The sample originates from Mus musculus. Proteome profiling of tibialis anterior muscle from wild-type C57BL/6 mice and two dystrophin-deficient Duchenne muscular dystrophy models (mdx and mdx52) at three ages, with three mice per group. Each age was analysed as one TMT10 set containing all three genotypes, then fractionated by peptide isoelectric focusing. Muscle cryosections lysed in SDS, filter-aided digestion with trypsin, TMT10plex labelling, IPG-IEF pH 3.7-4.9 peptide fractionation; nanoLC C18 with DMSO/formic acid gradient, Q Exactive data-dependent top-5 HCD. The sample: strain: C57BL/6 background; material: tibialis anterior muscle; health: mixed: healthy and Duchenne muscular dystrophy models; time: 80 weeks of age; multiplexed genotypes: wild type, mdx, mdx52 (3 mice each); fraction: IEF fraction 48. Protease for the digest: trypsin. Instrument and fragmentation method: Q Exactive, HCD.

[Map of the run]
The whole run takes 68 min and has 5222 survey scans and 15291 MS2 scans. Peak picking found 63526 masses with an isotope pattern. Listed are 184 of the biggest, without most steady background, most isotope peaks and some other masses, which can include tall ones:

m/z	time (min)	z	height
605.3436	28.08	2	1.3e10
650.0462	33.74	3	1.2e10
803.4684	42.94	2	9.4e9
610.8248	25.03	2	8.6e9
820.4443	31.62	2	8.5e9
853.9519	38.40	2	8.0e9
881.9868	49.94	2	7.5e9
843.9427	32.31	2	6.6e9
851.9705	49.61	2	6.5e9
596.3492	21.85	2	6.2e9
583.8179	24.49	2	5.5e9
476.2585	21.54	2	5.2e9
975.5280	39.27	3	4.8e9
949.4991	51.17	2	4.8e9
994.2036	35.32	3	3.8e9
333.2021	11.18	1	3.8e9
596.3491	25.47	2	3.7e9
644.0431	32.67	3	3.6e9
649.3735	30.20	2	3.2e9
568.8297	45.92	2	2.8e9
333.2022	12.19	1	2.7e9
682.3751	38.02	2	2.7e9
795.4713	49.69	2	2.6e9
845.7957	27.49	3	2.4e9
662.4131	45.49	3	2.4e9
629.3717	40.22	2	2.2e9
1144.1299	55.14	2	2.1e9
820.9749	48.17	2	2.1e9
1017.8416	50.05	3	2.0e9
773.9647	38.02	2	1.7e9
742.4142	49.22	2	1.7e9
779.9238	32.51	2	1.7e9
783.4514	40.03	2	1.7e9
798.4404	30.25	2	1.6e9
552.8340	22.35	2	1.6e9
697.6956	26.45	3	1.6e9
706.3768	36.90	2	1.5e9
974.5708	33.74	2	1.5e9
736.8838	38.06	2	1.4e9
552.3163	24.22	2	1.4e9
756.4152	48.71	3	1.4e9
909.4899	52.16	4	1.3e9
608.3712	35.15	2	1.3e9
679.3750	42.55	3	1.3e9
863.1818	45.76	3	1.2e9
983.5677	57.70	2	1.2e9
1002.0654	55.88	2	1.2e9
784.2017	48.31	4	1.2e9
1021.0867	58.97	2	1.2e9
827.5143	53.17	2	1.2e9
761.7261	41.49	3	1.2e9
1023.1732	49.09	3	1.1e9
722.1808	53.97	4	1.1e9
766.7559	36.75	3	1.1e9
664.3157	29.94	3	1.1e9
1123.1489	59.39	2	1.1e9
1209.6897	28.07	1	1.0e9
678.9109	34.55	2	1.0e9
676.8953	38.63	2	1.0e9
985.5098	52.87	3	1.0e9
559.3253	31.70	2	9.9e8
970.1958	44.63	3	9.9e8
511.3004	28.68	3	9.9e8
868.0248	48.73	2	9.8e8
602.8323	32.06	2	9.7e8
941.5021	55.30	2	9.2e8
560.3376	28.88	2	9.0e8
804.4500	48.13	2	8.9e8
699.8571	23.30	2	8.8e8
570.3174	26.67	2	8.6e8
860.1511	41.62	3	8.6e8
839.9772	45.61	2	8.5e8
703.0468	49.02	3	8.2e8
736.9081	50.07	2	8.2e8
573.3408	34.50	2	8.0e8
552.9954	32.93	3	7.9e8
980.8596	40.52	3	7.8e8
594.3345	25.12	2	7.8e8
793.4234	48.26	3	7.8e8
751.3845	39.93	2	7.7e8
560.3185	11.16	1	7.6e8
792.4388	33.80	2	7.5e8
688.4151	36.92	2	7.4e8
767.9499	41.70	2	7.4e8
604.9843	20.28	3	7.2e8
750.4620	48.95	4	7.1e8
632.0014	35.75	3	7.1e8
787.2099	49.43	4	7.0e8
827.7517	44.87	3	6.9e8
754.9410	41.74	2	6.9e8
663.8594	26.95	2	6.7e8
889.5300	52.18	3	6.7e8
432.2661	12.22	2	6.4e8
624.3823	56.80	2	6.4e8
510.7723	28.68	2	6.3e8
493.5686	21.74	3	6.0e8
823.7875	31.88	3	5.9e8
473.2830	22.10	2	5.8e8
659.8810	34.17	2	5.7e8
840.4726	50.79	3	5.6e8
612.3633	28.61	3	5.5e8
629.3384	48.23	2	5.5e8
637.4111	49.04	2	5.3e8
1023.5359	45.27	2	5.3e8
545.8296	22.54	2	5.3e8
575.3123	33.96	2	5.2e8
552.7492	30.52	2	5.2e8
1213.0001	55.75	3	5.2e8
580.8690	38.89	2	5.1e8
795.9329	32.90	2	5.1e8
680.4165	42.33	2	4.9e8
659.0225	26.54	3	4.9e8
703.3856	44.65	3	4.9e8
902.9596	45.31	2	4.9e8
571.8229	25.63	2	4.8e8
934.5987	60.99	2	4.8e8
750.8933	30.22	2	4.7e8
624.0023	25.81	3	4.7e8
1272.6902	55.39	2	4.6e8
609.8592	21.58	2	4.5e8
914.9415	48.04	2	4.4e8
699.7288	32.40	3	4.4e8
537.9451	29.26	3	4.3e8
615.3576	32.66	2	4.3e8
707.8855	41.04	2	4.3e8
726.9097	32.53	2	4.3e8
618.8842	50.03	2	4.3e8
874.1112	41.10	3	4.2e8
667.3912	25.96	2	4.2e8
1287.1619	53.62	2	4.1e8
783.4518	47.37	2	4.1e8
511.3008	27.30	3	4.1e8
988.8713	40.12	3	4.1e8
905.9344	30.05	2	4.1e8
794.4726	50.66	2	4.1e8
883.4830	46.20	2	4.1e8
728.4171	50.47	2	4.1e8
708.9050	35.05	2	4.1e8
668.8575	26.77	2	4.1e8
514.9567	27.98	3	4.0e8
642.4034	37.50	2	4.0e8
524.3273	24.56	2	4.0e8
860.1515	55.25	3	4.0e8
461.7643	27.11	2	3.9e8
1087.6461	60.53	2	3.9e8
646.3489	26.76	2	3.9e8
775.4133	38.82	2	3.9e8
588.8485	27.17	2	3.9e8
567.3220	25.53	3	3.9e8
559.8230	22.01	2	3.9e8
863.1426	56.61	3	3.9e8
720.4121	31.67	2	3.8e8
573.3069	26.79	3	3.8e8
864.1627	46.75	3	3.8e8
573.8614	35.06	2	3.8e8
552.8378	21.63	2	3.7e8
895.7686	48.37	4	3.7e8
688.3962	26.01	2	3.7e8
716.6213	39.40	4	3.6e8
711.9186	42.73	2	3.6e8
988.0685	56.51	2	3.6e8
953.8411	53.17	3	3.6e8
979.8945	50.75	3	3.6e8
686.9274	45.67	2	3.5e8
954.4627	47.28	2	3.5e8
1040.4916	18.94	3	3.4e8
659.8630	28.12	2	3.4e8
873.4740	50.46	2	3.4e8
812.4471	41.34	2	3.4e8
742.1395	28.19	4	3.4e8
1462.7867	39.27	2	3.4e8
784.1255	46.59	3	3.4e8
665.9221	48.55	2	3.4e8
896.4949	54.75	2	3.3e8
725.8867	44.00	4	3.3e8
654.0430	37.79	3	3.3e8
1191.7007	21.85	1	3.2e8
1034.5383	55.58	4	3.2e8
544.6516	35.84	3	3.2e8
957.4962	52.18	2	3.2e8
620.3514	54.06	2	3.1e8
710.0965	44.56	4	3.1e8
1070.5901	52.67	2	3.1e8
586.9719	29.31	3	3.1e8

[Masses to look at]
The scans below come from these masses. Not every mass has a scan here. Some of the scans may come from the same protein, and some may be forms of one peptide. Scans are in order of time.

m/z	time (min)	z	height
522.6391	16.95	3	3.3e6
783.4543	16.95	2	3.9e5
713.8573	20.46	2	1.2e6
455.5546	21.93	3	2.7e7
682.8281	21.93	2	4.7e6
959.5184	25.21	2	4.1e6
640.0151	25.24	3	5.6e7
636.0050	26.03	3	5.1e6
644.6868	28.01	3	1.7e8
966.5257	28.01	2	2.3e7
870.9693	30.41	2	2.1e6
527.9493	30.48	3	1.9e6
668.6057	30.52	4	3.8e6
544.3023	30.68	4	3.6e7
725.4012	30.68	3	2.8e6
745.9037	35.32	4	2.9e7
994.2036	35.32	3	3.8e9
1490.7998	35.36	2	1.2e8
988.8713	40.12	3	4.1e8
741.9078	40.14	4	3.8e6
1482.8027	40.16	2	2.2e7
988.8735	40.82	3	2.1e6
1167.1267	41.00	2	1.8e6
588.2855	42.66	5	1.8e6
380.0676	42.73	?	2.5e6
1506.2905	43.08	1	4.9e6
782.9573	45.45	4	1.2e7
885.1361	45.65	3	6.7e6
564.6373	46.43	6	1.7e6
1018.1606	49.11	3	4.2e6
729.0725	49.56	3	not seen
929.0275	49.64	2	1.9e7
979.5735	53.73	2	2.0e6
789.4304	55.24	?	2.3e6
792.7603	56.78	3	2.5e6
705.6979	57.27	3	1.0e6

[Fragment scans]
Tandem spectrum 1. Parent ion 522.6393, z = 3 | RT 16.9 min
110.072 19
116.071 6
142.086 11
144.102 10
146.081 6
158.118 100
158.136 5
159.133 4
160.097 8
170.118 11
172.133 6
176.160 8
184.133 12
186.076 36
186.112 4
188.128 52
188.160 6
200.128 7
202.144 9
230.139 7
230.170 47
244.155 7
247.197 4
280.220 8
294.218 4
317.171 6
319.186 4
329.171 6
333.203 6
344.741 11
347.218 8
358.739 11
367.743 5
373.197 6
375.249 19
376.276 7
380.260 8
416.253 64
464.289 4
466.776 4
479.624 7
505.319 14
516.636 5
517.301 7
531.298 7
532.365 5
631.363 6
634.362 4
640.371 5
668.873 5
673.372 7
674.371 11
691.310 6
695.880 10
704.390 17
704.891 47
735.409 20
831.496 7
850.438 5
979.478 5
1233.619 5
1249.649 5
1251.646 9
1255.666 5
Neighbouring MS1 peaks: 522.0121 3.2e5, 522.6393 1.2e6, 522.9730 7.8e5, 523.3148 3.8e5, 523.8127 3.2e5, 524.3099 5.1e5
Peak identities: 376.276 = y1 +K(tmt); 505.319 = y2 +E; 735.409 = y4 +ET; 850.438 = y5 +D; 979.478 = y6 +E; 294.218 = b1^2+ +(tmt)-K(tmt); 358.739 = b2^2+ +E; 831.496 = b3 +D; 416.253 = b3^2+; 531.298 = b5^2+ +ET; 244.155 = y2-H2O^2+; 516.636 = parent-H2O^3+; 230.170 = tag ion
Candidates:
* (tmt)-K(tmt)EDETEK(tmt)	0.90
* (tmt)-K(tmt)EDTEEK(tmt)	0.05
The order of two neighbouring residues is in doubt.
From: Potassium channel subfamily K member 10 (Kcnk10, Q8BUW1)

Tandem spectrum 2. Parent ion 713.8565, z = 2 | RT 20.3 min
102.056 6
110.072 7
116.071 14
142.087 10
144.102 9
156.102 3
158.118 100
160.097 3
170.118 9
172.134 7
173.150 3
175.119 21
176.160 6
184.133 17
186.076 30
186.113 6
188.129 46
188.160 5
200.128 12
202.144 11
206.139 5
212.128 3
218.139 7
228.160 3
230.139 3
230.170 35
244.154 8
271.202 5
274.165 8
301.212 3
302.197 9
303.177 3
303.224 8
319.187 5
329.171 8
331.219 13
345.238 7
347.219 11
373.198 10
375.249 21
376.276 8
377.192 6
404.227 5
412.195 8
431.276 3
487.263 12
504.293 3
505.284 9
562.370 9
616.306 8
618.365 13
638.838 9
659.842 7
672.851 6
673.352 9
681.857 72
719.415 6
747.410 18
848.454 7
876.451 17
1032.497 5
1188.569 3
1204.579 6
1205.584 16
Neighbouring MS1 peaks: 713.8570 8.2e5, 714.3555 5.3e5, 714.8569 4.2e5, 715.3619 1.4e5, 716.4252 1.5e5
Peak identities: 175.119 = y1 +R; 303.177 = y2 +Q; 404.227 = y3 +T; 331.219 = b1 +(tmt)-T; 505.284 = b3 +SS; 618.365 = b4 +L; 747.410 = b5 +E; 876.451 = b6 +E; 487.263 = y4-CH4SO; 616.306 = y5-CH4SO; 1032.497 = y9-CH4SO; 303.224 = a1; 719.415 = a5; 848.454 = a6; 681.857 = parent-CH4SO^2+; 102.056 = imm. E; 230.170 = tag ion
Candidates:
* (tmt)-TSSLEEM(ox)TQR	0.99
From: Microtubule-actin cross-linking factor 1, isoforms 1/2/3/4 (Macf1, Q9QXZ0)

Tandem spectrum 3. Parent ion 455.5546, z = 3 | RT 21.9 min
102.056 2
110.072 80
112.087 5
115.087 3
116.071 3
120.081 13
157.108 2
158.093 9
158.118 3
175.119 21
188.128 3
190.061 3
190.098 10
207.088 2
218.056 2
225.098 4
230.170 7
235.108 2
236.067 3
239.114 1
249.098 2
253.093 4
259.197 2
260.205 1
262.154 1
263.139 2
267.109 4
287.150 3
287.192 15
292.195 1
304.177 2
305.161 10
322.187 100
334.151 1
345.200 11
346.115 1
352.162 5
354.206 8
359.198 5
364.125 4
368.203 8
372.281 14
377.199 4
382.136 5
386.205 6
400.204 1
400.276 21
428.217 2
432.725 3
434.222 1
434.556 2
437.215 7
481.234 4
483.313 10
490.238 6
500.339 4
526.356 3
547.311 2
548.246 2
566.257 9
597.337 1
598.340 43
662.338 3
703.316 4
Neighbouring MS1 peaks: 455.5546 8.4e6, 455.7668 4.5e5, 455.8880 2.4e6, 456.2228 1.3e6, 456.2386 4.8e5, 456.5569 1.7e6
Peak identities: 175.119 = y1 +R; 322.187 = y2 +F; 437.215 = y3 +D; 566.257 = y4 +E; 703.316 = y5 +H; 352.162 = y5^2+; 287.192 = b1 +(tmt)-G; 400.276 = b2 +L; 547.311 = b3 +M(ox); 662.338 = b4 +D; 400.204 = b5^2+ +H; 157.108 = y1-H2O; 158.093 = y1-NH3; 304.177 = y2-H2O; 305.161 = y2-NH3; 548.246 = y4-H2O; 483.313 = b3-CH4SO; 598.340 = b4-CH4SO; 259.197 = a1; 372.281 = a2; 434.222 = parent-CH4SO^3+; 225.098 = int(DH-CO); 239.114 = int(HE-CO); 249.098 = int(HE-H2O); 253.093 = int(DH); 267.109 = int(HE); 364.125 = int(DHE-H2O); 382.136 = int(DHE); 102.056 = imm. E; 110.072 = imm. H; 112.087 = imm. R-NH3; 120.081 = imm. F; 230.170 = tag ion; 434.556 = parent-CH4SO^3+ 13C
Candidates:
* (tmt)-GLM(ox)DHEDFR	0.99
From: Alpha-actinin-2 (Actn2, Q9JI91)

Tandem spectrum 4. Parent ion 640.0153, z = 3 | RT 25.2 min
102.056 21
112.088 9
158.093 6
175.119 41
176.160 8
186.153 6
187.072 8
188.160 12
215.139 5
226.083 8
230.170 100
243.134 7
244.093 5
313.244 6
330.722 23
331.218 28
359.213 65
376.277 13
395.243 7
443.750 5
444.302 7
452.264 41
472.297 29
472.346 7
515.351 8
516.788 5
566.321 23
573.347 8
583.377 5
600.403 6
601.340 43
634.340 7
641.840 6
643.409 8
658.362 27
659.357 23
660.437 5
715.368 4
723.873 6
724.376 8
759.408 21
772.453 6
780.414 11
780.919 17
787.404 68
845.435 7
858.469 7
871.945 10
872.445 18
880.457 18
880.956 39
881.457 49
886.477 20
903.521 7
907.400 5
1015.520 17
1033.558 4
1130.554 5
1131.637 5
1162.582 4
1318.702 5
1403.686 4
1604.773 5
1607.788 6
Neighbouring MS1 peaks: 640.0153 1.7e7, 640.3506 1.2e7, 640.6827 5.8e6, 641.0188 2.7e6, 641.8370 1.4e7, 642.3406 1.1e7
Peak identities: 175.119 = y1 +R; 660.437 = y3 +QK(tmt); 330.722 = y3^2+; 395.243 = y4^2+ +E; 903.521 = y5 +N; 452.264 = y5^2+; 516.788 = y6^2+ +E; 1131.637 = y7 +V; 566.321 = y7^2+; 659.357 = y9^2+ +GE; 723.873 = y10^2+ +E; 780.414 = y11^2+ +L; 359.213 = b1 +(tmt)-E; 472.297 = b2 +L; 601.340 = b3 +E; 658.362 = b4 +G; 787.404 = b5 +E; 886.477 = b6 +V; 1015.520 = b7 +E; 158.093 = y1-NH3; 515.351 = y2-NH3; 643.409 = y3-NH3; 772.453 = y4-NH3; 443.750 = y5-NH3^2+; 331.218 = a1; 444.302 = a2; 573.347 = a3; 759.408 = a5; 634.340 = parent-NH3^3+; 187.072 = int(EG); 215.139 = int(LE-CO); 226.083 = int(EN-H2O); 243.134 = int(LE); 244.093 = int(EN); 102.056 = imm. E; 112.088 = imm. R-NH3; 230.170 = tag ion; 724.376 = y10^2+ 13C; 780.919 = y11^2+ 13C
Candidates:
* (tmt)-ELEGEVENEQK(tmt)R	0.99
From: Myosin-1 (Myh1, Q5SX40) (or a close relative)

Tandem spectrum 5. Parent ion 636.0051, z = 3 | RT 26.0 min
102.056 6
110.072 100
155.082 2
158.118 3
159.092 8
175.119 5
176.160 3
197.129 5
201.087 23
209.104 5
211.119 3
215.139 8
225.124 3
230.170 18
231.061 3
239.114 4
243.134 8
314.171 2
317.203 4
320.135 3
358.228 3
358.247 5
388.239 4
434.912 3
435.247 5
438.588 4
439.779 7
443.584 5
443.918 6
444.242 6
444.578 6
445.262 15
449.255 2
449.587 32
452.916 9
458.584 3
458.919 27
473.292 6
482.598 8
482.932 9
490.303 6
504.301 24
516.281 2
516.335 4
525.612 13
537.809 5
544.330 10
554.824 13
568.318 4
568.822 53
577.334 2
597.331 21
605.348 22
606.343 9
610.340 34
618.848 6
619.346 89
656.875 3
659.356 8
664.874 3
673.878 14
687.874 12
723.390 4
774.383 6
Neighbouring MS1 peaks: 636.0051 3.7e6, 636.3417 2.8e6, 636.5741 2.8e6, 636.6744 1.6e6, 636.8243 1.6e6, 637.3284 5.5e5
Peak identities: 358.228 = b1 +(tmt)-Q; 358.247 = b2^2+ +K(tmt); 439.779 = b3^2+ +Y; 504.301 = b4^2+ +E; 568.822 = b5^2+ +E; 619.346 = b6^2+ +T; 687.874 = b7^2+ +H; 723.390 = b8^2+ +A; 201.087 = y2-H2O; 314.171 = y3-H2O; 610.340 = b6-H2O^2+; 209.104 = int(HA); 211.119 = int(TH-CO); 215.139 = int(EL-CO); 225.124 = int(EL-H2O); 239.114 = int(TH); 243.134 = int(EL); 102.056 = imm. E; 110.072 = imm. H; 230.170 = tag ion
Candidates:
* (tmt)-QK(tmt)YEETHAELEA	0.99
From: Myosin-1 (Myh1, Q5SX40) (or a close relative)

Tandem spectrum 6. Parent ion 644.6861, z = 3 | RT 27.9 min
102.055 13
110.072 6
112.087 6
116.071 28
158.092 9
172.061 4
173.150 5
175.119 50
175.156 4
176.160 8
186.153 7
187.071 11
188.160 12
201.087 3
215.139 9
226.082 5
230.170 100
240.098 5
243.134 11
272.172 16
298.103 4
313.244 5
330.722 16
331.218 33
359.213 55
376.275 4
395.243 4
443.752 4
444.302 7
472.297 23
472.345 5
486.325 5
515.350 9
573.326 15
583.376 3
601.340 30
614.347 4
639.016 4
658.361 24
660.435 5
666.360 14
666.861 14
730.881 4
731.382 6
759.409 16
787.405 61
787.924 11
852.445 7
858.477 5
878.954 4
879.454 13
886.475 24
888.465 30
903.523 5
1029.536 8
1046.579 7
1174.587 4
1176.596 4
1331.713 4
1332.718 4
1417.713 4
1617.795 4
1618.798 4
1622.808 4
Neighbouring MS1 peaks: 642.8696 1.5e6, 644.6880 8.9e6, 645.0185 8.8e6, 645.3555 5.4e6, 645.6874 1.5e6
Compared with scan 4, this peptide measures about 14.01 Da heavier. The peaks in common include scan 4's b4, b5, b6, y1, y3, y3^2+, y4^2+ and y5. Moved by the same mass, divided by the ion's charge: that scan's b7 to 1029.536, y7^2+ to 573.326, y9^2+ to 666.360, y10^2+ to 730.881.
Peak identities: 175.119 = y1 +R; 660.435 = y3 +QK(tmt); 330.722 = y3^2+; 395.243 = y4^2+ +E; 903.523 = y5 +N; 1046.579 = y6 +E(me); 573.326 = y7^2+ +V; 1331.713 = y9 +GE; 666.360 = y9^2+; 730.881 = y10^2+ +E; 359.213 = b1 +(tmt)-E; 472.297 = b2 +L; 601.340 = b3 +E; 658.361 = b4 +G; 787.405 = b5 +E; 886.475 = b6 +V; 1029.536 = b7 +E(me); 158.092 = y1-NH3; 515.350 = y2-NH3; 443.752 = y5-NH3^2+; 331.218 = a1; 444.302 = a2; 759.409 = a5; 858.477 = a6; 639.016 = parent-NH3^3+; 187.071 = int(EG); 215.139 = int(LE-CO); 243.134 = int(LE); 486.325 = int(QK(tmt)); 102.055 = imm. E; 112.087 = imm. R-NH3; 230.170 = tag ion; 666.861 = y9^2+ 13C; 731.382 = y10^2+ 13C; 1332.718 = y9 13C
Candidates:
* (tmt)-ELEGEVE(me)NEQK(tmt)R	0.90
From: Myosin-1 (Myh1, Q5SX40) (or a close relative)

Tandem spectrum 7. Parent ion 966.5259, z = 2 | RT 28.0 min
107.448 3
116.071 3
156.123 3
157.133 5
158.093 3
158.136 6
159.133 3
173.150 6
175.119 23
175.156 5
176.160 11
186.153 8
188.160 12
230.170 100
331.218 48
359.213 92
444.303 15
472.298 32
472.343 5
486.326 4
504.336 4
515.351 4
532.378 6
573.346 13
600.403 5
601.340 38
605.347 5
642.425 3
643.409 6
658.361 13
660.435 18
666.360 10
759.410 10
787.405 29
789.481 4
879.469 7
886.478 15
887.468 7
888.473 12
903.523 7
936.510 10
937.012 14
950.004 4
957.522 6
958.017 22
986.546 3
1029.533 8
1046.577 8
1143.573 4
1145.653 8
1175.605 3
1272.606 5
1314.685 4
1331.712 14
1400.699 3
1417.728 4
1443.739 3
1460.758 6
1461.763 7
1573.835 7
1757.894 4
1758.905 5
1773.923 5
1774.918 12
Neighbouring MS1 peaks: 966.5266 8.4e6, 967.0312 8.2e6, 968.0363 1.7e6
Same neutral mass as scan 6, in a different charge state and at about the same time. The peaks in common include that scan's b6, b7, y1, y3, y5, y6, y9 and y9^2+.
Peak identities: 175.119 = y1 +R; 532.378 = y2 +K(tmt); 660.435 = y3 +Q; 789.481 = y4 +E; 903.523 = y5 +N; 1046.577 = y6 +E(me); 1145.653 = y7 +V; 1331.712 = y9 +GE; 666.360 = y9^2+; 1460.758 = y10 +E; 1573.835 = y11 +L; 359.213 = b1 +(tmt)-E; 472.298 = b2 +L; 601.340 = b3 +E; 658.361 = b4 +G; 787.405 = b5 +E; 886.478 = b6 +V; 1029.533 = b7 +E(me); 1143.573 = b8 +N; 1272.606 = b9 +E; 879.469 = b11^2+ +QK(tmt); 158.093 = y1-NH3; 515.351 = y2-NH3; 642.425 = y3-H2O; 643.409 = y3-NH3; 1314.685 = y9-NH3; 1443.739 = y10-NH3; 331.218 = a1; 444.303 = a2; 573.346 = a3; 759.410 = a5; 957.522 = parent-H2O^2+; 958.017 = parent-NH3^2+; 486.326 = int(QK(tmt)); 230.170 = tag ion; 1461.763 = y10 13C
Candidates:
* (tmt)-ELEGEVE(me)NEQK(tmt)R	0.90
From: Myosin-1 (Myh1, Q5SX40) (or a close relative)

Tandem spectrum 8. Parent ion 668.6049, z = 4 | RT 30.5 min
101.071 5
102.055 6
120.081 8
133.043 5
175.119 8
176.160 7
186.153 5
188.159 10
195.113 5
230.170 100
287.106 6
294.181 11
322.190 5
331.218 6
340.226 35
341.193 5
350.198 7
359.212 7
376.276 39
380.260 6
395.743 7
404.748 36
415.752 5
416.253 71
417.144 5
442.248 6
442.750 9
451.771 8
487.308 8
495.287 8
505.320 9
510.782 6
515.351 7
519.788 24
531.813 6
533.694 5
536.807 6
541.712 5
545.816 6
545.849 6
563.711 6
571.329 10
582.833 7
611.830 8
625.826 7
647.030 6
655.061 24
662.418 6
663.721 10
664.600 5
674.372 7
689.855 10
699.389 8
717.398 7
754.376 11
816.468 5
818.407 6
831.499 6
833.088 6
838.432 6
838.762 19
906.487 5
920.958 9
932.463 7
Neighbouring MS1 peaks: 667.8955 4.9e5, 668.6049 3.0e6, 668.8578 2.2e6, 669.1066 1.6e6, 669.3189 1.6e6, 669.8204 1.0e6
Peak identities: 376.276 = y1 +K(tmt); 340.226 = y3^2+ +FR; 404.748 = y4^2+ +E; 582.833 = y7^2+ +QLD; 920.958 = y13^2+; 359.212 = b1 +(tmt)-E; 831.499 = b3 +K(tmt)D; 416.253 = b3^2+; 451.771 = b4^2+ +A; 495.287 = b5^2+ +S; 545.816 = b6^2+ +T; 625.826 = b7^2+ +C(cam); 689.855 = b8^2+ +Q; 754.376 = b9^2+ +E; 818.407 = b10^2+ +Q; 932.463 = b12^2+ +LD; 515.351 = y2-NH3; 662.418 = y3-NH3; 395.743 = y4-H2O^2+; 906.487 = y5-NH3; 536.807 = b6-H2O^2+; 331.218 = a1; 101.071 = imm. Q; 102.055 = imm. E; 120.081 = imm. F; 133.043 = imm. C(cam); 230.170 = tag ion
Candidates:
* (tmt)-EK(tmt)DASTC(cam)QEQLDEFRK(tmt)	0.99
From: Microtubule-actin cross-linking factor 1, isoforms 1/2/3/4 (Macf1, Q9QXZ0)

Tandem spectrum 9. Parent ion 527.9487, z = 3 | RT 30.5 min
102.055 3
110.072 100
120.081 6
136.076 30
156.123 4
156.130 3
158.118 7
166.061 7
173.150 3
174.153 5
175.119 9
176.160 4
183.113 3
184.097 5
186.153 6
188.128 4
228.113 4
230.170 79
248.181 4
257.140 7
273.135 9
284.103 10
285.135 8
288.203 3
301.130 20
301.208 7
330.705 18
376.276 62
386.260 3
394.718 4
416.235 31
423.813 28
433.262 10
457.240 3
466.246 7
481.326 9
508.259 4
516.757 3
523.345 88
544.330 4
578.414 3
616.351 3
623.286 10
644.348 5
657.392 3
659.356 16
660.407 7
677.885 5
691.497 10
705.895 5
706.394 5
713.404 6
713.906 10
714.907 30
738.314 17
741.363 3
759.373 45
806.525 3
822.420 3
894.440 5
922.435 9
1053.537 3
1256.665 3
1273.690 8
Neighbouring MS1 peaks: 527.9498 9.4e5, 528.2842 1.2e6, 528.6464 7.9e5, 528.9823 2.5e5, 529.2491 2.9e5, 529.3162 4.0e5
Peak identities: 376.276 = y1 +K(tmt); 523.345 = y2 +F; 660.407 = y3 +H; 330.705 = y3^2+; 301.208 = b1 +(tmt)-A; 416.235 = b2 +D; 644.348 = b3 +K(succ); 759.373 = b4 +D; 922.435 = b5 +Y; 741.363 = b4-H2O; 616.351 = a3; 894.440 = a5; 257.140 = int(HF-CO); 273.135 = int(YH-CO); 285.135 = int(HF); 301.130 = int(YH); 110.072 = imm. H; 120.081 = imm. F; 136.076 = imm. Y; 230.170 = tag ion
Candidates:
* (tmt)-ADK(succ)DYHFK(tmt)	0.90
From: Nucleophosmin (Npm1, Q61937)

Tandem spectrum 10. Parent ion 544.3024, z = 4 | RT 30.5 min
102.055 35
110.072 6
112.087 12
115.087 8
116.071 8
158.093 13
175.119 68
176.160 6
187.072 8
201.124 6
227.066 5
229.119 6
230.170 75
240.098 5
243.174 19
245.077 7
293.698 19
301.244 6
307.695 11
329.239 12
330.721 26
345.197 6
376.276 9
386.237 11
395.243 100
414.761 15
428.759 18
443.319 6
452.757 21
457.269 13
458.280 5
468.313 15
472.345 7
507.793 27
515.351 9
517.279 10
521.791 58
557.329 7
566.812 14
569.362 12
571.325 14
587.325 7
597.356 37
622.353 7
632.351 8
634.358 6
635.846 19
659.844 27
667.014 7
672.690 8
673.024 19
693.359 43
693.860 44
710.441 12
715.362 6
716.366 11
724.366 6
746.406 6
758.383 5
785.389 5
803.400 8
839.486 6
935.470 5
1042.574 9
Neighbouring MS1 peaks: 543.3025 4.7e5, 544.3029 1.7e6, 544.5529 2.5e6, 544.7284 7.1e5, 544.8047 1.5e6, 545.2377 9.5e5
Relative to scan 4, this peptide measures about 256.16 Da heavier. The peaks in common include scan 4's y1, y3^2+ and y4^2+.
Peak identities: 175.119 = y1 +R; 330.721 = y3^2+ +QK(tmt); 395.243 = y4^2+ +E; 452.757 = y5^2+ +N(deam); 517.279 = y6^2+ +E; 566.812 = y7^2+ +V; 659.844 = y9^2+ +GE; 724.366 = y10^2+ +E; 329.239 = b1 +(tmt)-V; 243.174 = b2^2+ +R; 307.695 = b3^2+ +E; 428.759 = b5^2+ +LE; 457.269 = b6^2+ +G; 1042.574 = b7 +E; 521.791 = b7^2+; 571.325 = b8^2+ +V; 635.846 = b9^2+ +E; 693.359 = b10^2+ +N(deam); 158.093 = y1-NH3; 515.351 = y2-NH3; 386.237 = y4-H2O^2+; 715.362 = y10-H2O^2+; 468.313 = b2-NH3; 597.356 = b3-NH3; 710.441 = b4-NH3; 839.486 = b5-NH3; 301.244 = a1; 187.072 = int(EG); 201.124 = int(EV-CO); 227.066 = int(EN(deam)-H2O); 229.119 = int(EV); 245.077 = int(EN(deam)); 102.055 = imm. E; 112.087 = imm. R-NH3; 230.170 = tag ion; 693.860 = b10^2+ 13C
Candidates:
* (tmt)-VRELEGEVEN(deam)EQK(tmt)R	0.99
From: Myosin-1 (Myh1, Q5SX40) (or a close relative)

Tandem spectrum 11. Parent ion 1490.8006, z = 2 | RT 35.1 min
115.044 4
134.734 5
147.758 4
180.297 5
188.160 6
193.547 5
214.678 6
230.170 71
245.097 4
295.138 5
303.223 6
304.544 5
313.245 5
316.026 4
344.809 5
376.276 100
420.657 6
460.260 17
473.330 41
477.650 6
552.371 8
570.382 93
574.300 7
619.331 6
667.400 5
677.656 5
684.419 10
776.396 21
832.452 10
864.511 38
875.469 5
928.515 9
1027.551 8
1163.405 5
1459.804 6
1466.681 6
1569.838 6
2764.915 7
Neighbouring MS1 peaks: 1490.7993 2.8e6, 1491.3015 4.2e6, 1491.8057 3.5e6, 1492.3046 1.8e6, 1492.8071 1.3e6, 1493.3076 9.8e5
Peak identities: 376.276 = y1 +K(tmt); 473.330 = y2 +P; 570.382 = y3 +P; 684.419 = y4 +N; 928.515 = y6 +PM(ox); 460.260 = b2 +(tmt)-TE; 574.300 = b4 +GG; 776.396 = b6 +TT; 875.469 = b7 +V; 552.371 = y3-H2O; 667.400 = y4-NH3; 864.511 = y6-CH4SO; 303.223 = a1; 245.097 = int(PM(ox)); 230.170 = tag ion
Candidates:
* (tmt)-TEGGTTVTVK(tmt)DDQVYPM(ox)NPPK(tmt)	0.90
From: Myosin-1 (Myh1, Q5SX40)

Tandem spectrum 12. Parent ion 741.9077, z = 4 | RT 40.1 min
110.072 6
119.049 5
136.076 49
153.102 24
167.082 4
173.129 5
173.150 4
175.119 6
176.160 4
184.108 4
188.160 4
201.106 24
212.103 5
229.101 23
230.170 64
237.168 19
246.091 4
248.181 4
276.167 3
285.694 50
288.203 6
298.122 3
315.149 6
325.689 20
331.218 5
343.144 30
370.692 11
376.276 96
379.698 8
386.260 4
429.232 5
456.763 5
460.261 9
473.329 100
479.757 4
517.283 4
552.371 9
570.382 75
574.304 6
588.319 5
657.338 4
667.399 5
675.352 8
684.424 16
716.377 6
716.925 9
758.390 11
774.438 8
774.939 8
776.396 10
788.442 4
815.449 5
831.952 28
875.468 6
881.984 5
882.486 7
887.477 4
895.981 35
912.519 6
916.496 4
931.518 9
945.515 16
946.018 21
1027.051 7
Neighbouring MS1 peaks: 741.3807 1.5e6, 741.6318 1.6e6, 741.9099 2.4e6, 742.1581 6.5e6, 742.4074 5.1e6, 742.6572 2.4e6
Relative to scan 11, the neutral mass is about 15.98 Da lighter. Shared peaks include that scan's b2, b4, b6, b7, y1, y2, y3 and y4. Shifted by that mass: that scan's y6 to 912.519.
Peak identities: 376.276 = y1 +K(tmt); 473.329 = y2 +P; 237.168 = y2^2+; 570.382 = y3 +P; 285.694 = y3^2+; 684.424 = y4 +N; 912.519 = y6 +PM; 456.763 = y6^2+; 331.218 = b1 +(tmt)-T; 460.261 = b2 +E; 517.283 = b3 +G; 574.304 = b4 +G; 675.352 = b5 +T; 776.396 = b6 +T; 875.468 = b7 +V; 716.925 = b10^2+ +TVK(tmt); 774.438 = b11^2+ +D; 831.952 = b12^2+ +D; 895.981 = b13^2+ +Q; 945.515 = b14^2+ +V; 1027.051 = b15^2+ +Y; 552.371 = y3-H2O; 667.399 = y4-NH3; 657.338 = b5-H2O; 758.390 = b6-H2O; 184.108 = int(NP-CO); 201.106 = int(PM-CO); 212.103 = int(NP); 229.101 = int(PM); 246.091 = int(MN); 343.144 = int(PMN); 588.319 = int(K(tmt)DD); 716.377 = int(K(tmt)DDQ); 136.076 = imm. Y; 230.170 = tag ion; 774.939 = b11^2+ 13C; 946.018 = b14^2+ 13C
Candidates:
* (tmt)-TEGGTTVTVK(tmt)DDQVYPMNPPK(tmt)	0.99
From: Myosin-1 (Myh1, Q5SX40)

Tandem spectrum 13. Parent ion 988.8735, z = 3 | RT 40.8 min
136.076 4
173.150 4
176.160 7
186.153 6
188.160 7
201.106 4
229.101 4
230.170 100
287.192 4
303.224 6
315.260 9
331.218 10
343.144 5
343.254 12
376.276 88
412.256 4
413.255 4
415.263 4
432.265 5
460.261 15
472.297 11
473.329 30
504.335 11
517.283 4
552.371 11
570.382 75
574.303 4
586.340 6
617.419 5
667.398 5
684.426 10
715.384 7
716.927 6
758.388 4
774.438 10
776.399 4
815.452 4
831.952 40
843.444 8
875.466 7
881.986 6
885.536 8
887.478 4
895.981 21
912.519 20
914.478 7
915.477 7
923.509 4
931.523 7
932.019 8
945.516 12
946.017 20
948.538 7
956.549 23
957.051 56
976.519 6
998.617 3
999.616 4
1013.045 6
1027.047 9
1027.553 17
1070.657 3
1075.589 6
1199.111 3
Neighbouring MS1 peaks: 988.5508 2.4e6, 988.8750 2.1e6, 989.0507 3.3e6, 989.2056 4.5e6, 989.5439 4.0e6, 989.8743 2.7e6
The same neutral mass as scan 12, at another charge. Shared peaks include that scan's b13^2+, b14^2+, b15^2+, y1, y2, y3, y4 and y6.
Peak identities: 376.276 = y1 +K(tmt); 473.329 = y2 +P; 570.382 = y3 +P; 684.426 = y4 +N; 912.519 = y6 +PM; 331.218 = b1 +(tmt)-T; 460.261 = b2 +E; 517.283 = b3 +G; 574.303 = b4 +G; 776.399 = b6 +TT; 875.466 = b7 +V; 976.519 = b8 +T; 1075.589 = b9 +V; 716.927 = b10^2+ +K(tmt); 774.438 = b11^2+ +D; 831.952 = b12^2+ +D; 895.981 = b13^2+ +Q; 945.516 = b14^2+ +V; 1027.047 = b15^2+ +Y; 552.371 = y3-H2O; 667.398 = y4-NH3; 758.388 = b6-H2O; 303.224 = a1; 432.265 = a2; 201.106 = int(PM-CO); 229.101 = int(PM); 343.144 = int(PMN); 136.076 = imm. Y; 230.170 = tag ion; 946.017 = b14^2+ 13C; 1027.553 = b15^2+ 13C
Candidates:
* (tmt)-TEGGTTVTVK(tmt)DDQVYPMNPPK(tmt)	0.99
From: Myosin-1 (Myh1, Q5SX40)

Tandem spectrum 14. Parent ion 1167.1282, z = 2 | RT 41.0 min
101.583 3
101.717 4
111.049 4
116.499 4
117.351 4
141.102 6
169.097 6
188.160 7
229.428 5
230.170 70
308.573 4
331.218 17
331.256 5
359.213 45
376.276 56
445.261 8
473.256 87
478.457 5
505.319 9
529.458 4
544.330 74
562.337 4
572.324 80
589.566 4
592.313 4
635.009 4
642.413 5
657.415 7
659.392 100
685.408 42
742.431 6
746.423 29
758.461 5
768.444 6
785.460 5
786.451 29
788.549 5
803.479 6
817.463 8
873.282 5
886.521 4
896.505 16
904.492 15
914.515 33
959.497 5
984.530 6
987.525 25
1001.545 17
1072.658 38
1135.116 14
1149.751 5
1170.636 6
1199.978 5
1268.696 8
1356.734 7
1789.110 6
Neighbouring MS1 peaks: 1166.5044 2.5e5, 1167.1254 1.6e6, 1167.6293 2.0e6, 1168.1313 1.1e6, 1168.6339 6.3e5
Peak identities: 376.276 = y1 +K(tmt); 505.319 = y2 +E; 562.337 = y3 +G; 659.392 = y4 +P; 746.423 = y5 +S; 817.463 = y6 +A; 904.492 = y7 +S; 359.213 = b1 +(tmt)-E; 473.256 = b2 +N; 572.324 = b3 +V; 685.408 = b4 +L; 786.451 = b5 +T; 914.515 = b6 +Q; 1001.545 = b7 +S; 987.525 = y8-CH4SO; 1268.696 = y11-CH4SO; 768.444 = b5-H2O; 896.505 = b6-H2O; 331.218 = a1; 445.261 = a2; 544.330 = a3; 657.415 = a4; 758.461 = a5; 886.521 = a6; 141.102 = int(PA-CO); 169.097 = int(PA); 230.170 = tag ion
Candidates:
* (tmt)-ENVLTQSPAIM(ox)SASPGEK(tmt)	0.99
From: Immunoglobulin kappa variable 4-57-1 (Igkv4-57-1, A0A075B5M4)

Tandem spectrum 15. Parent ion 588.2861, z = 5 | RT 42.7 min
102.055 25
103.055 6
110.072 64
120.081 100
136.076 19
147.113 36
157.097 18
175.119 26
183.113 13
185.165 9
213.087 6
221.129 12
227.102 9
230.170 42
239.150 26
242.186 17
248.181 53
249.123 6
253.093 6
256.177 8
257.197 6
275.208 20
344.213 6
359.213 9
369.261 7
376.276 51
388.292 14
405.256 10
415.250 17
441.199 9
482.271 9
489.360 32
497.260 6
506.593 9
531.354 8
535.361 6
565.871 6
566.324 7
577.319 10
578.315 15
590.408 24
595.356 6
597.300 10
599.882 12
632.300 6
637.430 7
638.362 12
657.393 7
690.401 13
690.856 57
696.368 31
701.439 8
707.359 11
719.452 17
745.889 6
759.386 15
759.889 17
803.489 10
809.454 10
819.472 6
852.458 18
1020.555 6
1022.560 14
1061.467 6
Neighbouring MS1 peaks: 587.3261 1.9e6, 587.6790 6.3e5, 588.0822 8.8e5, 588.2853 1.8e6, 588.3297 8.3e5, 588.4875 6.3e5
Peak identities: no assignments
Candidates: not identified

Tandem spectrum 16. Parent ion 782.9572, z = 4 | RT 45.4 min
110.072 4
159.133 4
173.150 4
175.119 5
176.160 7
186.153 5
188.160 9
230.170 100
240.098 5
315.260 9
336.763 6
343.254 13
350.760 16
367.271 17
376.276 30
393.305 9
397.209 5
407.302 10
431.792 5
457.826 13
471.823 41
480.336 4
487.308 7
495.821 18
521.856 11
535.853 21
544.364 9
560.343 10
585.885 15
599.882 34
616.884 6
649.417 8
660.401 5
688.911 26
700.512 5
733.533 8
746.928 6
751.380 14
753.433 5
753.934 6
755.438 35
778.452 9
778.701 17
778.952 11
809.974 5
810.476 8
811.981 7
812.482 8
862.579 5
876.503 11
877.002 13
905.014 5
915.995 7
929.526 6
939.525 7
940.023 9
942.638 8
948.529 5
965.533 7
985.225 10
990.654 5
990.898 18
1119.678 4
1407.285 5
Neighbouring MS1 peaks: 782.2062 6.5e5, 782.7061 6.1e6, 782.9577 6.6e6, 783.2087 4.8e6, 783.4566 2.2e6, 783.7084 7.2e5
Peak identities: no assignments
Candidates: no reliable match

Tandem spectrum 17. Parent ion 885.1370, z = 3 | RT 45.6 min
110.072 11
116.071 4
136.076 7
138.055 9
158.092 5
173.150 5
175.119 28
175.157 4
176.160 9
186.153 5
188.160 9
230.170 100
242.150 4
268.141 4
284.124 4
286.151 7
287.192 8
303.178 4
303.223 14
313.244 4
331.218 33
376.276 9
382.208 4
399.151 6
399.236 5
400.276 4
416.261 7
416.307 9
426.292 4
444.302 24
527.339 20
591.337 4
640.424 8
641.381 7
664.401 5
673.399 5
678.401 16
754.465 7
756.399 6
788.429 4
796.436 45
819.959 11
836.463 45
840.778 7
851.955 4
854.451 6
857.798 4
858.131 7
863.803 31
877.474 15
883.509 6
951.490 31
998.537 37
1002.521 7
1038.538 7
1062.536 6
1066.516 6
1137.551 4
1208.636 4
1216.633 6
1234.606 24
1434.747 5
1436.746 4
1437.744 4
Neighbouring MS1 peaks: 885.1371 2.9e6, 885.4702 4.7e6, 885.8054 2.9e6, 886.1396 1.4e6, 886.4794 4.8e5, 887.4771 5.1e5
Peak identities: 175.119 = y1 +R; 303.178 = y2 +Q; 416.261 = y3 +L; 673.399 = y6 +SAV; 836.463 = y7 +Y; 951.490 = y8 +D; 1066.516 = y9 +D; 1137.551 = y10 +A; 1234.606 = y11 +P; 796.436 = y12^2+ +K(tmt); 331.218 = b1 +(tmt)-T; 444.302 = b2 +L; 591.337 = b3 +M(ox); 1062.536 = b7; 851.955 = b11^2+; 158.092 = y1-NH3; 286.151 = y2-NH3; 399.236 = y3-NH3; 426.292 = b2-H2O; 527.339 = b3-CH4SO; 640.424 = b4-CH4SO; 754.465 = b5-CH4SO; 883.509 = b6-CH4SO; 998.537 = b7-CH4SO; 303.223 = a1; 416.307 = a2; 863.803 = parent-CH4SO^3+; 242.150 = int(LQ); 284.124 = int(PAD); 399.151 = int(PADD); 641.381 = int(DK(tmt)PA); 136.076 = imm. Y; 230.170 = tag ion
Candidates:
* (tmt)-TLM(ox)LNEDK(tmt)PADDYSAVLQR	0.99
From: Sarcalumenin (Srl, Q7TQ48)

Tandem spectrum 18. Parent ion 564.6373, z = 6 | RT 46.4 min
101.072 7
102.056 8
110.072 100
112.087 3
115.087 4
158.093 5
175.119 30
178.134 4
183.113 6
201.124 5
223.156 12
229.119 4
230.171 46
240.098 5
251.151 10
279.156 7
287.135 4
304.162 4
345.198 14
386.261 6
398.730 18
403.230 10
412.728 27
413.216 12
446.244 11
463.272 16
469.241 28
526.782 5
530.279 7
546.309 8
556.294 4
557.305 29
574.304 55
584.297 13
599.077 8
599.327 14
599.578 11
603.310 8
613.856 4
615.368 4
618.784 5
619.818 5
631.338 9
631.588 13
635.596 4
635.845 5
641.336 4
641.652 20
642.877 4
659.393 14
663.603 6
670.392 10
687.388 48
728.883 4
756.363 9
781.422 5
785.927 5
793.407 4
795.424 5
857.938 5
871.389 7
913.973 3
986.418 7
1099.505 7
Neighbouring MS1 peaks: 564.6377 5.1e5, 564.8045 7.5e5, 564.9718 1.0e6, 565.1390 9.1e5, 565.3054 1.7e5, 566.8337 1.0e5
Peak identities: 175.119 = y1 +R; 304.162 = y2 +E; 403.230 = y3 +V; 345.198 = b1 +(tmt)-D; 446.244 = b2 +T; 574.304 = b3 +Q; 687.388 = b4 +L; 412.728 = b5^2+ +H; 526.782 = b7^2+ +LD; 584.297 = b8^2+ +D; 619.818 = b9^2+ +A; 158.093 = y1-NH3; 287.135 = y2-NH3; 556.294 = b3-H2O; 546.309 = a3; 659.393 = a4; 201.124 = int(LD-CO); 223.156 = int(LH-CO); 229.119 = int(LD); 251.151 = int(LH); 615.368 = int(K(tmt)EQ); 101.072 = imm. Q; 102.056 = imm. E; 110.072 = imm. H; 112.087 = imm. R-NH3; 230.171 = tag ion
Candidates:
* (tmt)-DTQLHLDDALRGQEDLK(tmt)EQLAMVER via the M+1 peak	0.85
From: Myosin-1 (Myh1, Q5SX40) (or a close relative)

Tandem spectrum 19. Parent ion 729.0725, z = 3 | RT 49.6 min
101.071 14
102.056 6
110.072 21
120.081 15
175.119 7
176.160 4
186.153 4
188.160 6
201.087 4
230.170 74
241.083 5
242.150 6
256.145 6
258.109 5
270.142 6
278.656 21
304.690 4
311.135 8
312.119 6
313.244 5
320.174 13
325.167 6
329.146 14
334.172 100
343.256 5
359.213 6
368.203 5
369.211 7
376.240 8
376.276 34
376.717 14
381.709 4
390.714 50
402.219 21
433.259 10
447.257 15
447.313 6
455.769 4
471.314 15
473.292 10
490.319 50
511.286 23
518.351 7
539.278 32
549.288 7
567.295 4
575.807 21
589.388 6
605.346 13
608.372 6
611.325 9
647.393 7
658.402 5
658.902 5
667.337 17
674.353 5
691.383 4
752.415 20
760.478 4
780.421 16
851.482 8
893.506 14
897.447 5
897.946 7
Peak identities: 376.276 = y1 +K(tmt); 490.319 = y2 +N; 605.346 = y3 +D; 752.415 = y4 +F; 851.482 = y5 +V; 402.219 = b2 +(tmt)-GD; 539.278 = b3 +H; 270.142 = b3^2+; 667.337 = b4 +Q; 334.172 = b4^2+; 780.421 = b5 +L; 390.714 = b5^2+; 893.506 = b6 +I; 447.257 = b6^2+; 511.286 = b7^2+ +Q; 575.807 = b8^2+ +E; 611.325 = b9^2+ +A; 473.292 = y2-NH3; 325.167 = b4-H2O^2+; 381.709 = b5-H2O^2+; 567.295 = b8-NH3^2+; 201.087 = int(EA); 242.150 = int(QL); 258.109 = int(QE); 311.135 = int(QEA-H2O); 329.146 = int(QEA); 101.071 = imm. Q; 102.056 = imm. E; 110.072 = imm. H; 120.081 = imm. F; 230.170 = tag ion
Candidates:
* (tmt)-GDHQLIQEALVFDNK(tmt)	0.99
From: Alpha-actinin-2 (Actn2, Q9JI91)

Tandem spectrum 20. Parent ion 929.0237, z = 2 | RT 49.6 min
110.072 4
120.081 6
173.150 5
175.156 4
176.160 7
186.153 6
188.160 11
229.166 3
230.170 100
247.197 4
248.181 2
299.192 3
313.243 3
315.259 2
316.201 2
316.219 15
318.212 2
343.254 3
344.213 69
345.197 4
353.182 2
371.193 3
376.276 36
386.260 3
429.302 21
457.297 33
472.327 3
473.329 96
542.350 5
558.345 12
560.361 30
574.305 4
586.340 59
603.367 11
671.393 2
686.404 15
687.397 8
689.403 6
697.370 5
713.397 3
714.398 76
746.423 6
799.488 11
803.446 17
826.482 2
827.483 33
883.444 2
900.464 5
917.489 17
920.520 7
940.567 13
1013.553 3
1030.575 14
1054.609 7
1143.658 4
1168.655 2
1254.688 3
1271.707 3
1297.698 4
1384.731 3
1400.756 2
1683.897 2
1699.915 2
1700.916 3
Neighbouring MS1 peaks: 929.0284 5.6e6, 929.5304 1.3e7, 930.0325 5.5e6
Peak identities: 376.276 = y1 +K(tmt); 473.329 = y2 +P; 560.361 = y3 +S; 689.403 = y4 +E; 746.423 = y5 +G; 803.446 = y6 +G; 917.489 = y7 +N; 1030.575 = y8 +L; 1143.658 = y9 +I; 1271.707 = y10 +Q; 1400.756 = y11 +E; 344.213 = b1 +(tmt)-N; 457.297 = b2 +L; 586.340 = b3 +E; 714.398 = b4 +Q; 827.483 = b5 +I; 940.567 = b6 +L; 1054.609 = b7 +N; 1168.655 = b9 +GG; 1297.698 = b10 +E; 1384.731 = b11 +S; 542.350 = y3-H2O; 671.393 = y4-H2O; 900.464 = y7-NH3; 1013.553 = y8-NH3; 1254.688 = y10-NH3; 697.370 = b4-NH3; 316.219 = a1; 429.302 = a2; 558.345 = a3; 686.404 = a4; 799.488 = a5; 920.520 = parent-NH3^2+; 353.182 = int(LEQ-H2O); 371.193 = int(LEQ); 230.170 = tag ion
Candidates:
* (tmt)-NLEQILNGGESPK(tmt)	0.90
From: Striatin-3 (Strn3, Q9ERG2)

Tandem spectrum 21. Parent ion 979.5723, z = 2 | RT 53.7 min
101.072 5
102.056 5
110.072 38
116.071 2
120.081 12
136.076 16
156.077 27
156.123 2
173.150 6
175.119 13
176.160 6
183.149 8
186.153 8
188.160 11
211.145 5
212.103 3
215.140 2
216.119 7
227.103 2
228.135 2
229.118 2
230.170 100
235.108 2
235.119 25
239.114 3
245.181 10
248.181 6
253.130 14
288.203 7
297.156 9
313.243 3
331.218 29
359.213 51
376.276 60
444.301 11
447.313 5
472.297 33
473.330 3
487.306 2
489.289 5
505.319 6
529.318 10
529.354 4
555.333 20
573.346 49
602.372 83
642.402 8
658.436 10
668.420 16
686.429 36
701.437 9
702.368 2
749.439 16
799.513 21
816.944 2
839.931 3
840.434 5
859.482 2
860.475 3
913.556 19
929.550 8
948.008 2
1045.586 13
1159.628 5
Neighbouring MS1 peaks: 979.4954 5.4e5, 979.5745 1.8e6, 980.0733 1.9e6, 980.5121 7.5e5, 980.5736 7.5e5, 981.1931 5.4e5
Peak identities: 376.276 = y1 +K(tmt); 505.319 = y2 +E; 602.372 = y3 +P; 749.439 = y4 +F; 1045.586 = y7 +PAQ; 1159.628 = y8 +N; 359.213 = b1 +(tmt)-E; 472.297 = b2 +I; 573.346 = b3 +T; 686.429 = b4 +I; 799.513 = b5 +I; 913.556 = b6 +N; 487.306 = y2-H2O; 859.482 = y5-H2O; 860.475 = y5-NH3; 555.333 = b3-H2O; 668.420 = b4-H2O; 331.218 = a1; 444.301 = a2; 658.436 = a4; 212.103 = int(NP); 215.140 = int(IT); 227.103 = int(PE); 228.135 = int(IN); 297.156 = int(PAQ); 101.072 = imm. Q; 102.056 = imm. E; 120.081 = imm. F; 230.170 = tag ion
Candidates:
* (tmt)-EITIINPAQFPEK(tmt)	0.99
From: Translation factor Guf1, mitochondrial (Guf1, Q8C3X4)

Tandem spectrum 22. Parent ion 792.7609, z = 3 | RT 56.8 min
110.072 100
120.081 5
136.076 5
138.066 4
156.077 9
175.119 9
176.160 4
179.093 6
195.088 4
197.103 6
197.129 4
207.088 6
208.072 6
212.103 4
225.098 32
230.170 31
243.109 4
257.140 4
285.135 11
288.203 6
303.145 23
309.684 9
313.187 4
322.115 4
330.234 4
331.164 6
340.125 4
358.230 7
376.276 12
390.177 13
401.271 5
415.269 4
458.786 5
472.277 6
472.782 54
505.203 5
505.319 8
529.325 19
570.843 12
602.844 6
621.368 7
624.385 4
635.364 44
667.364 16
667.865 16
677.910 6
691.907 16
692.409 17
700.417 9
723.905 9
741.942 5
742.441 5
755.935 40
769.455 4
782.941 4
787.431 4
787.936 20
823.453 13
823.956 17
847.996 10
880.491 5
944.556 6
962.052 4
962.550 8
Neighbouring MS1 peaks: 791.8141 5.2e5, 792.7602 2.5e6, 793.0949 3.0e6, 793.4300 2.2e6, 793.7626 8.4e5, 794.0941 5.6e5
Peak identities: 303.145 = y2 +HF; 390.177 = y3 +S; 505.203 = y4 +D; 358.230 = b1 +(tmt)-Q; 472.277 = b2 +N; 415.269 = b3^2+ +K(tmt); 944.556 = b4 +D; 472.782 = b4^2+; 529.325 = b5^2+ +L; 602.844 = b6^2+ +M(ox); 667.364 = b7^2+ +E; 723.905 = b8^2+ +L; 787.936 = b9^2+ +Q; 823.453 = b10^2+ +A; 285.135 = y2-H2O; 330.234 = a1; 197.103 = int(SH-CO); 207.088 = int(SH-H2O); 225.098 = int(SH); 313.187 = int(LQA); 322.115 = int(DSH-H2O); 340.125 = int(DSH); 700.417 = int(NK(tmt)DL); 110.072 = imm. H; 120.081 = imm. F; 230.170 = tag ion; 667.865 = b7^2+ 13C; 823.956 = b10^2+ 13C
Candidates:
* (tmt)-QNK(tmt)DLM(ox)ELQALIDSHF	0.99
From: Troponin T, fast skeletal muscle (Tnnt3, Q9QZ47)

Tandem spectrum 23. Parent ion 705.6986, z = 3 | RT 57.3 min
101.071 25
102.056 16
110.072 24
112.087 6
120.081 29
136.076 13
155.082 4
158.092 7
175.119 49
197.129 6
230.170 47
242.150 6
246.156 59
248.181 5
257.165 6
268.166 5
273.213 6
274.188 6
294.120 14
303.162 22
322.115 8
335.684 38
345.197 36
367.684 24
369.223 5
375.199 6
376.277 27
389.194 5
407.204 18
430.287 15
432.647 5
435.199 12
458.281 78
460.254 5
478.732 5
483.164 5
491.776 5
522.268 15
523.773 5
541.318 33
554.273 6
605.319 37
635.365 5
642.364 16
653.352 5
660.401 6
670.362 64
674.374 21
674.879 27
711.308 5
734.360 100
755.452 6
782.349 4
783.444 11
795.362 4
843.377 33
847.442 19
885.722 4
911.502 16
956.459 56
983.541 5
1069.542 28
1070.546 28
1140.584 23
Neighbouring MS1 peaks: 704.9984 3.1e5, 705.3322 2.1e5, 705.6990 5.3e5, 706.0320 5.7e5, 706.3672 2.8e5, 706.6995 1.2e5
Peak identities: 175.119 = y1 +R; 246.156 = y2 +A; 375.199 = y3 +E; 522.268 = y4 +F; 843.377 = y7 +D(-h2o)SH; 956.459 = y8 +I; 478.732 = y8^2+; 1069.542 = y9 +L; 1140.584 = y10 +A; 345.197 = b1 +(tmt)-D; 458.281 = b2 +L; 605.319 = b3 +M(ox); 734.360 = b4 +E; 847.442 = b5 +L; 158.092 = y1-NH3; 541.318 = b3-CH4SO; 670.362 = b4-CH4SO; 783.444 = b5-CH4SO; 911.502 = b6-CH4SO; 430.287 = a2; 242.150 = int(LQ); 322.115 = int(D(-h2o)SH); 435.199 = int(ID(-h2o)SH); 101.071 = imm. Q; 102.056 = imm. E; 110.072 = imm. H; 112.087 = imm. R-NH3; 120.081 = imm. F; 230.170 = tag ion; 1070.546 = y9 13C
Candidates:
* (tmt)-DLM(ox)ELQALID(-h2o)SHFEAR	0.70
* (tmt)-DLM(ox)ELQALIDS(-h2o)HFEAR	0.20
Same sequence; the site is what is uncertain.
From: Troponin T, fast skeletal muscle (Tnnt3, Q9QZ47)

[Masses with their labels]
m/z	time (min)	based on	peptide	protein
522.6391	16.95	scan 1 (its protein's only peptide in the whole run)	(tmt)-K(tmt)EDETEK(tmt)	Kcnk10 (rests on one peptide)
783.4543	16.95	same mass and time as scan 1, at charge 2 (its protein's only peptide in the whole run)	(tmt)-K(tmt)EDETEK(tmt)	Kcnk10 (rests on one peptide)
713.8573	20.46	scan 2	(tmt)-TSSLEEM(ox)TQR	Macf1
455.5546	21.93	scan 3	(tmt)-GLM(ox)DHEDFR	Actn2
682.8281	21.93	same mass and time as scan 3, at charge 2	(tmt)-GLM(ox)DHEDFR	Actn2
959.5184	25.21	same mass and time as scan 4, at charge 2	(tmt)-ELEGEVENEQK(tmt)R	Myh1 (or a close relative)
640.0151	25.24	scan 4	(tmt)-ELEGEVENEQK(tmt)R	Myh1 (or a close relative)
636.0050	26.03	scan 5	(tmt)-QK(tmt)YEETHAELEA	Myh1 (or a close relative)
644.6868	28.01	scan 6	(tmt)-ELEGEVE(me)NEQK(tmt)R	Myh1 (or a close relative)
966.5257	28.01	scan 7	(tmt)-ELEGEVE(me)NEQK(tmt)R	Myh1 (or a close relative)
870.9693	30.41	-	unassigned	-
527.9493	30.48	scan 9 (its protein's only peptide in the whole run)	(tmt)-ADK(succ)DYHFK(tmt)	Npm1 (rests on one peptide)
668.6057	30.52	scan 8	(tmt)-EK(tmt)DASTC(cam)QEQLDEFRK(tmt)	Macf1
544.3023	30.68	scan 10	(tmt)-VRELEGEVEN(deam)EQK(tmt)R	Myh1 (or a close relative)
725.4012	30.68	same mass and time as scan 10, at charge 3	(tmt)-VRELEGEVEN(deam)EQK(tmt)R	Myh1 (or a close relative)
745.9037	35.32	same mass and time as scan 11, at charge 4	(tmt)-TEGGTTVTVK(tmt)DDQVYPM(ox)NPPK(tmt)	Myh1
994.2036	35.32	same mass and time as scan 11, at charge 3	(tmt)-TEGGTTVTVK(tmt)DDQVYPM(ox)NPPK(tmt)	Myh1
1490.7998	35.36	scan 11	(tmt)-TEGGTTVTVK(tmt)DDQVYPM(ox)NPPK(tmt)	Myh1
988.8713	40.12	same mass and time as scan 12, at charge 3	(tmt)-TEGGTTVTVK(tmt)DDQVYPMNPPK(tmt)	Myh1
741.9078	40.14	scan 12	(tmt)-TEGGTTVTVK(tmt)DDQVYPMNPPK(tmt)	Myh1
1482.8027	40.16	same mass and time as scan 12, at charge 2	(tmt)-TEGGTTVTVK(tmt)DDQVYPMNPPK(tmt)	Myh1
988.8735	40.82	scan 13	(tmt)-TEGGTTVTVK(tmt)DDQVYPMNPPK(tmt)	Myh1
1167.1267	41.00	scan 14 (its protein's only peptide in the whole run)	(tmt)-ENVLTQSPAIM(ox)SASPGEK(tmt)	Igkv4-57-1 (rests on one peptide)
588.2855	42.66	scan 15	unassigned	-
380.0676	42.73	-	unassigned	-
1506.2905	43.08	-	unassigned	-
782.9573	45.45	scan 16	unassigned	-
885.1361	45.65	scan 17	(tmt)-TLM(ox)LNEDK(tmt)PADDYSAVLQR	Srl
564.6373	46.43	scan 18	(tmt)-DTQLHLDDALRGQEDLK(tmt)EQLAMVER via the M+1 peak	Myh1 (or a close relative)
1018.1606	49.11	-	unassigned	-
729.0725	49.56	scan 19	(tmt)-GDHQLIQEALVFDNK(tmt)	Actn2
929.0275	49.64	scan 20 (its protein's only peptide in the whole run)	(tmt)-NLEQILNGGESPK(tmt)	Strn3 (rests on one peptide)
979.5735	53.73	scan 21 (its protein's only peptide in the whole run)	(tmt)-EITIINPAQFPEK(tmt)	Guf1 (rests on one peptide)
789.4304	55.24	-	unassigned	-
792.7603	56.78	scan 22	(tmt)-QNK(tmt)DLM(ox)ELQALIDSHF	Tnnt3
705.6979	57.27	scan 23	(tmt)-DLM(ox)ELQALID(-h2o)SHFEAR (site uncertain)	Tnnt3

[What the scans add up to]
- Scans 2 and 8: 2 peptides of Microtubule-actin cross-linking factor 1, isoforms 1/2/3/4 (Macf1, Q9QXZ0). These scans cover residues 4281-4296 and 4966-4975 of its 7354 residues.
- Scans 3 and 19: 2 peptides of Alpha-actinin-2 (Actn2, Q9JI91). These scans cover residues 697-711 and 771-779 of its 894 residues.
- Scans 4, 5, 6, 7, 10, 11, 12, 13 and 18: 5 peptides of Myosin-1 (Myh1, Q5SX40). These scans cover residues 64-84, 1465-1476, 1659-1683 and 1826-1839 of its 1942 residues. 4 of the peptides could also come from a close relative.
- Scans 22 and 23: 2 peptides of Troponin T, fast skeletal muscle (Tnnt3, Q9QZ47). These scans cover residues 78-96 of its 272 residues.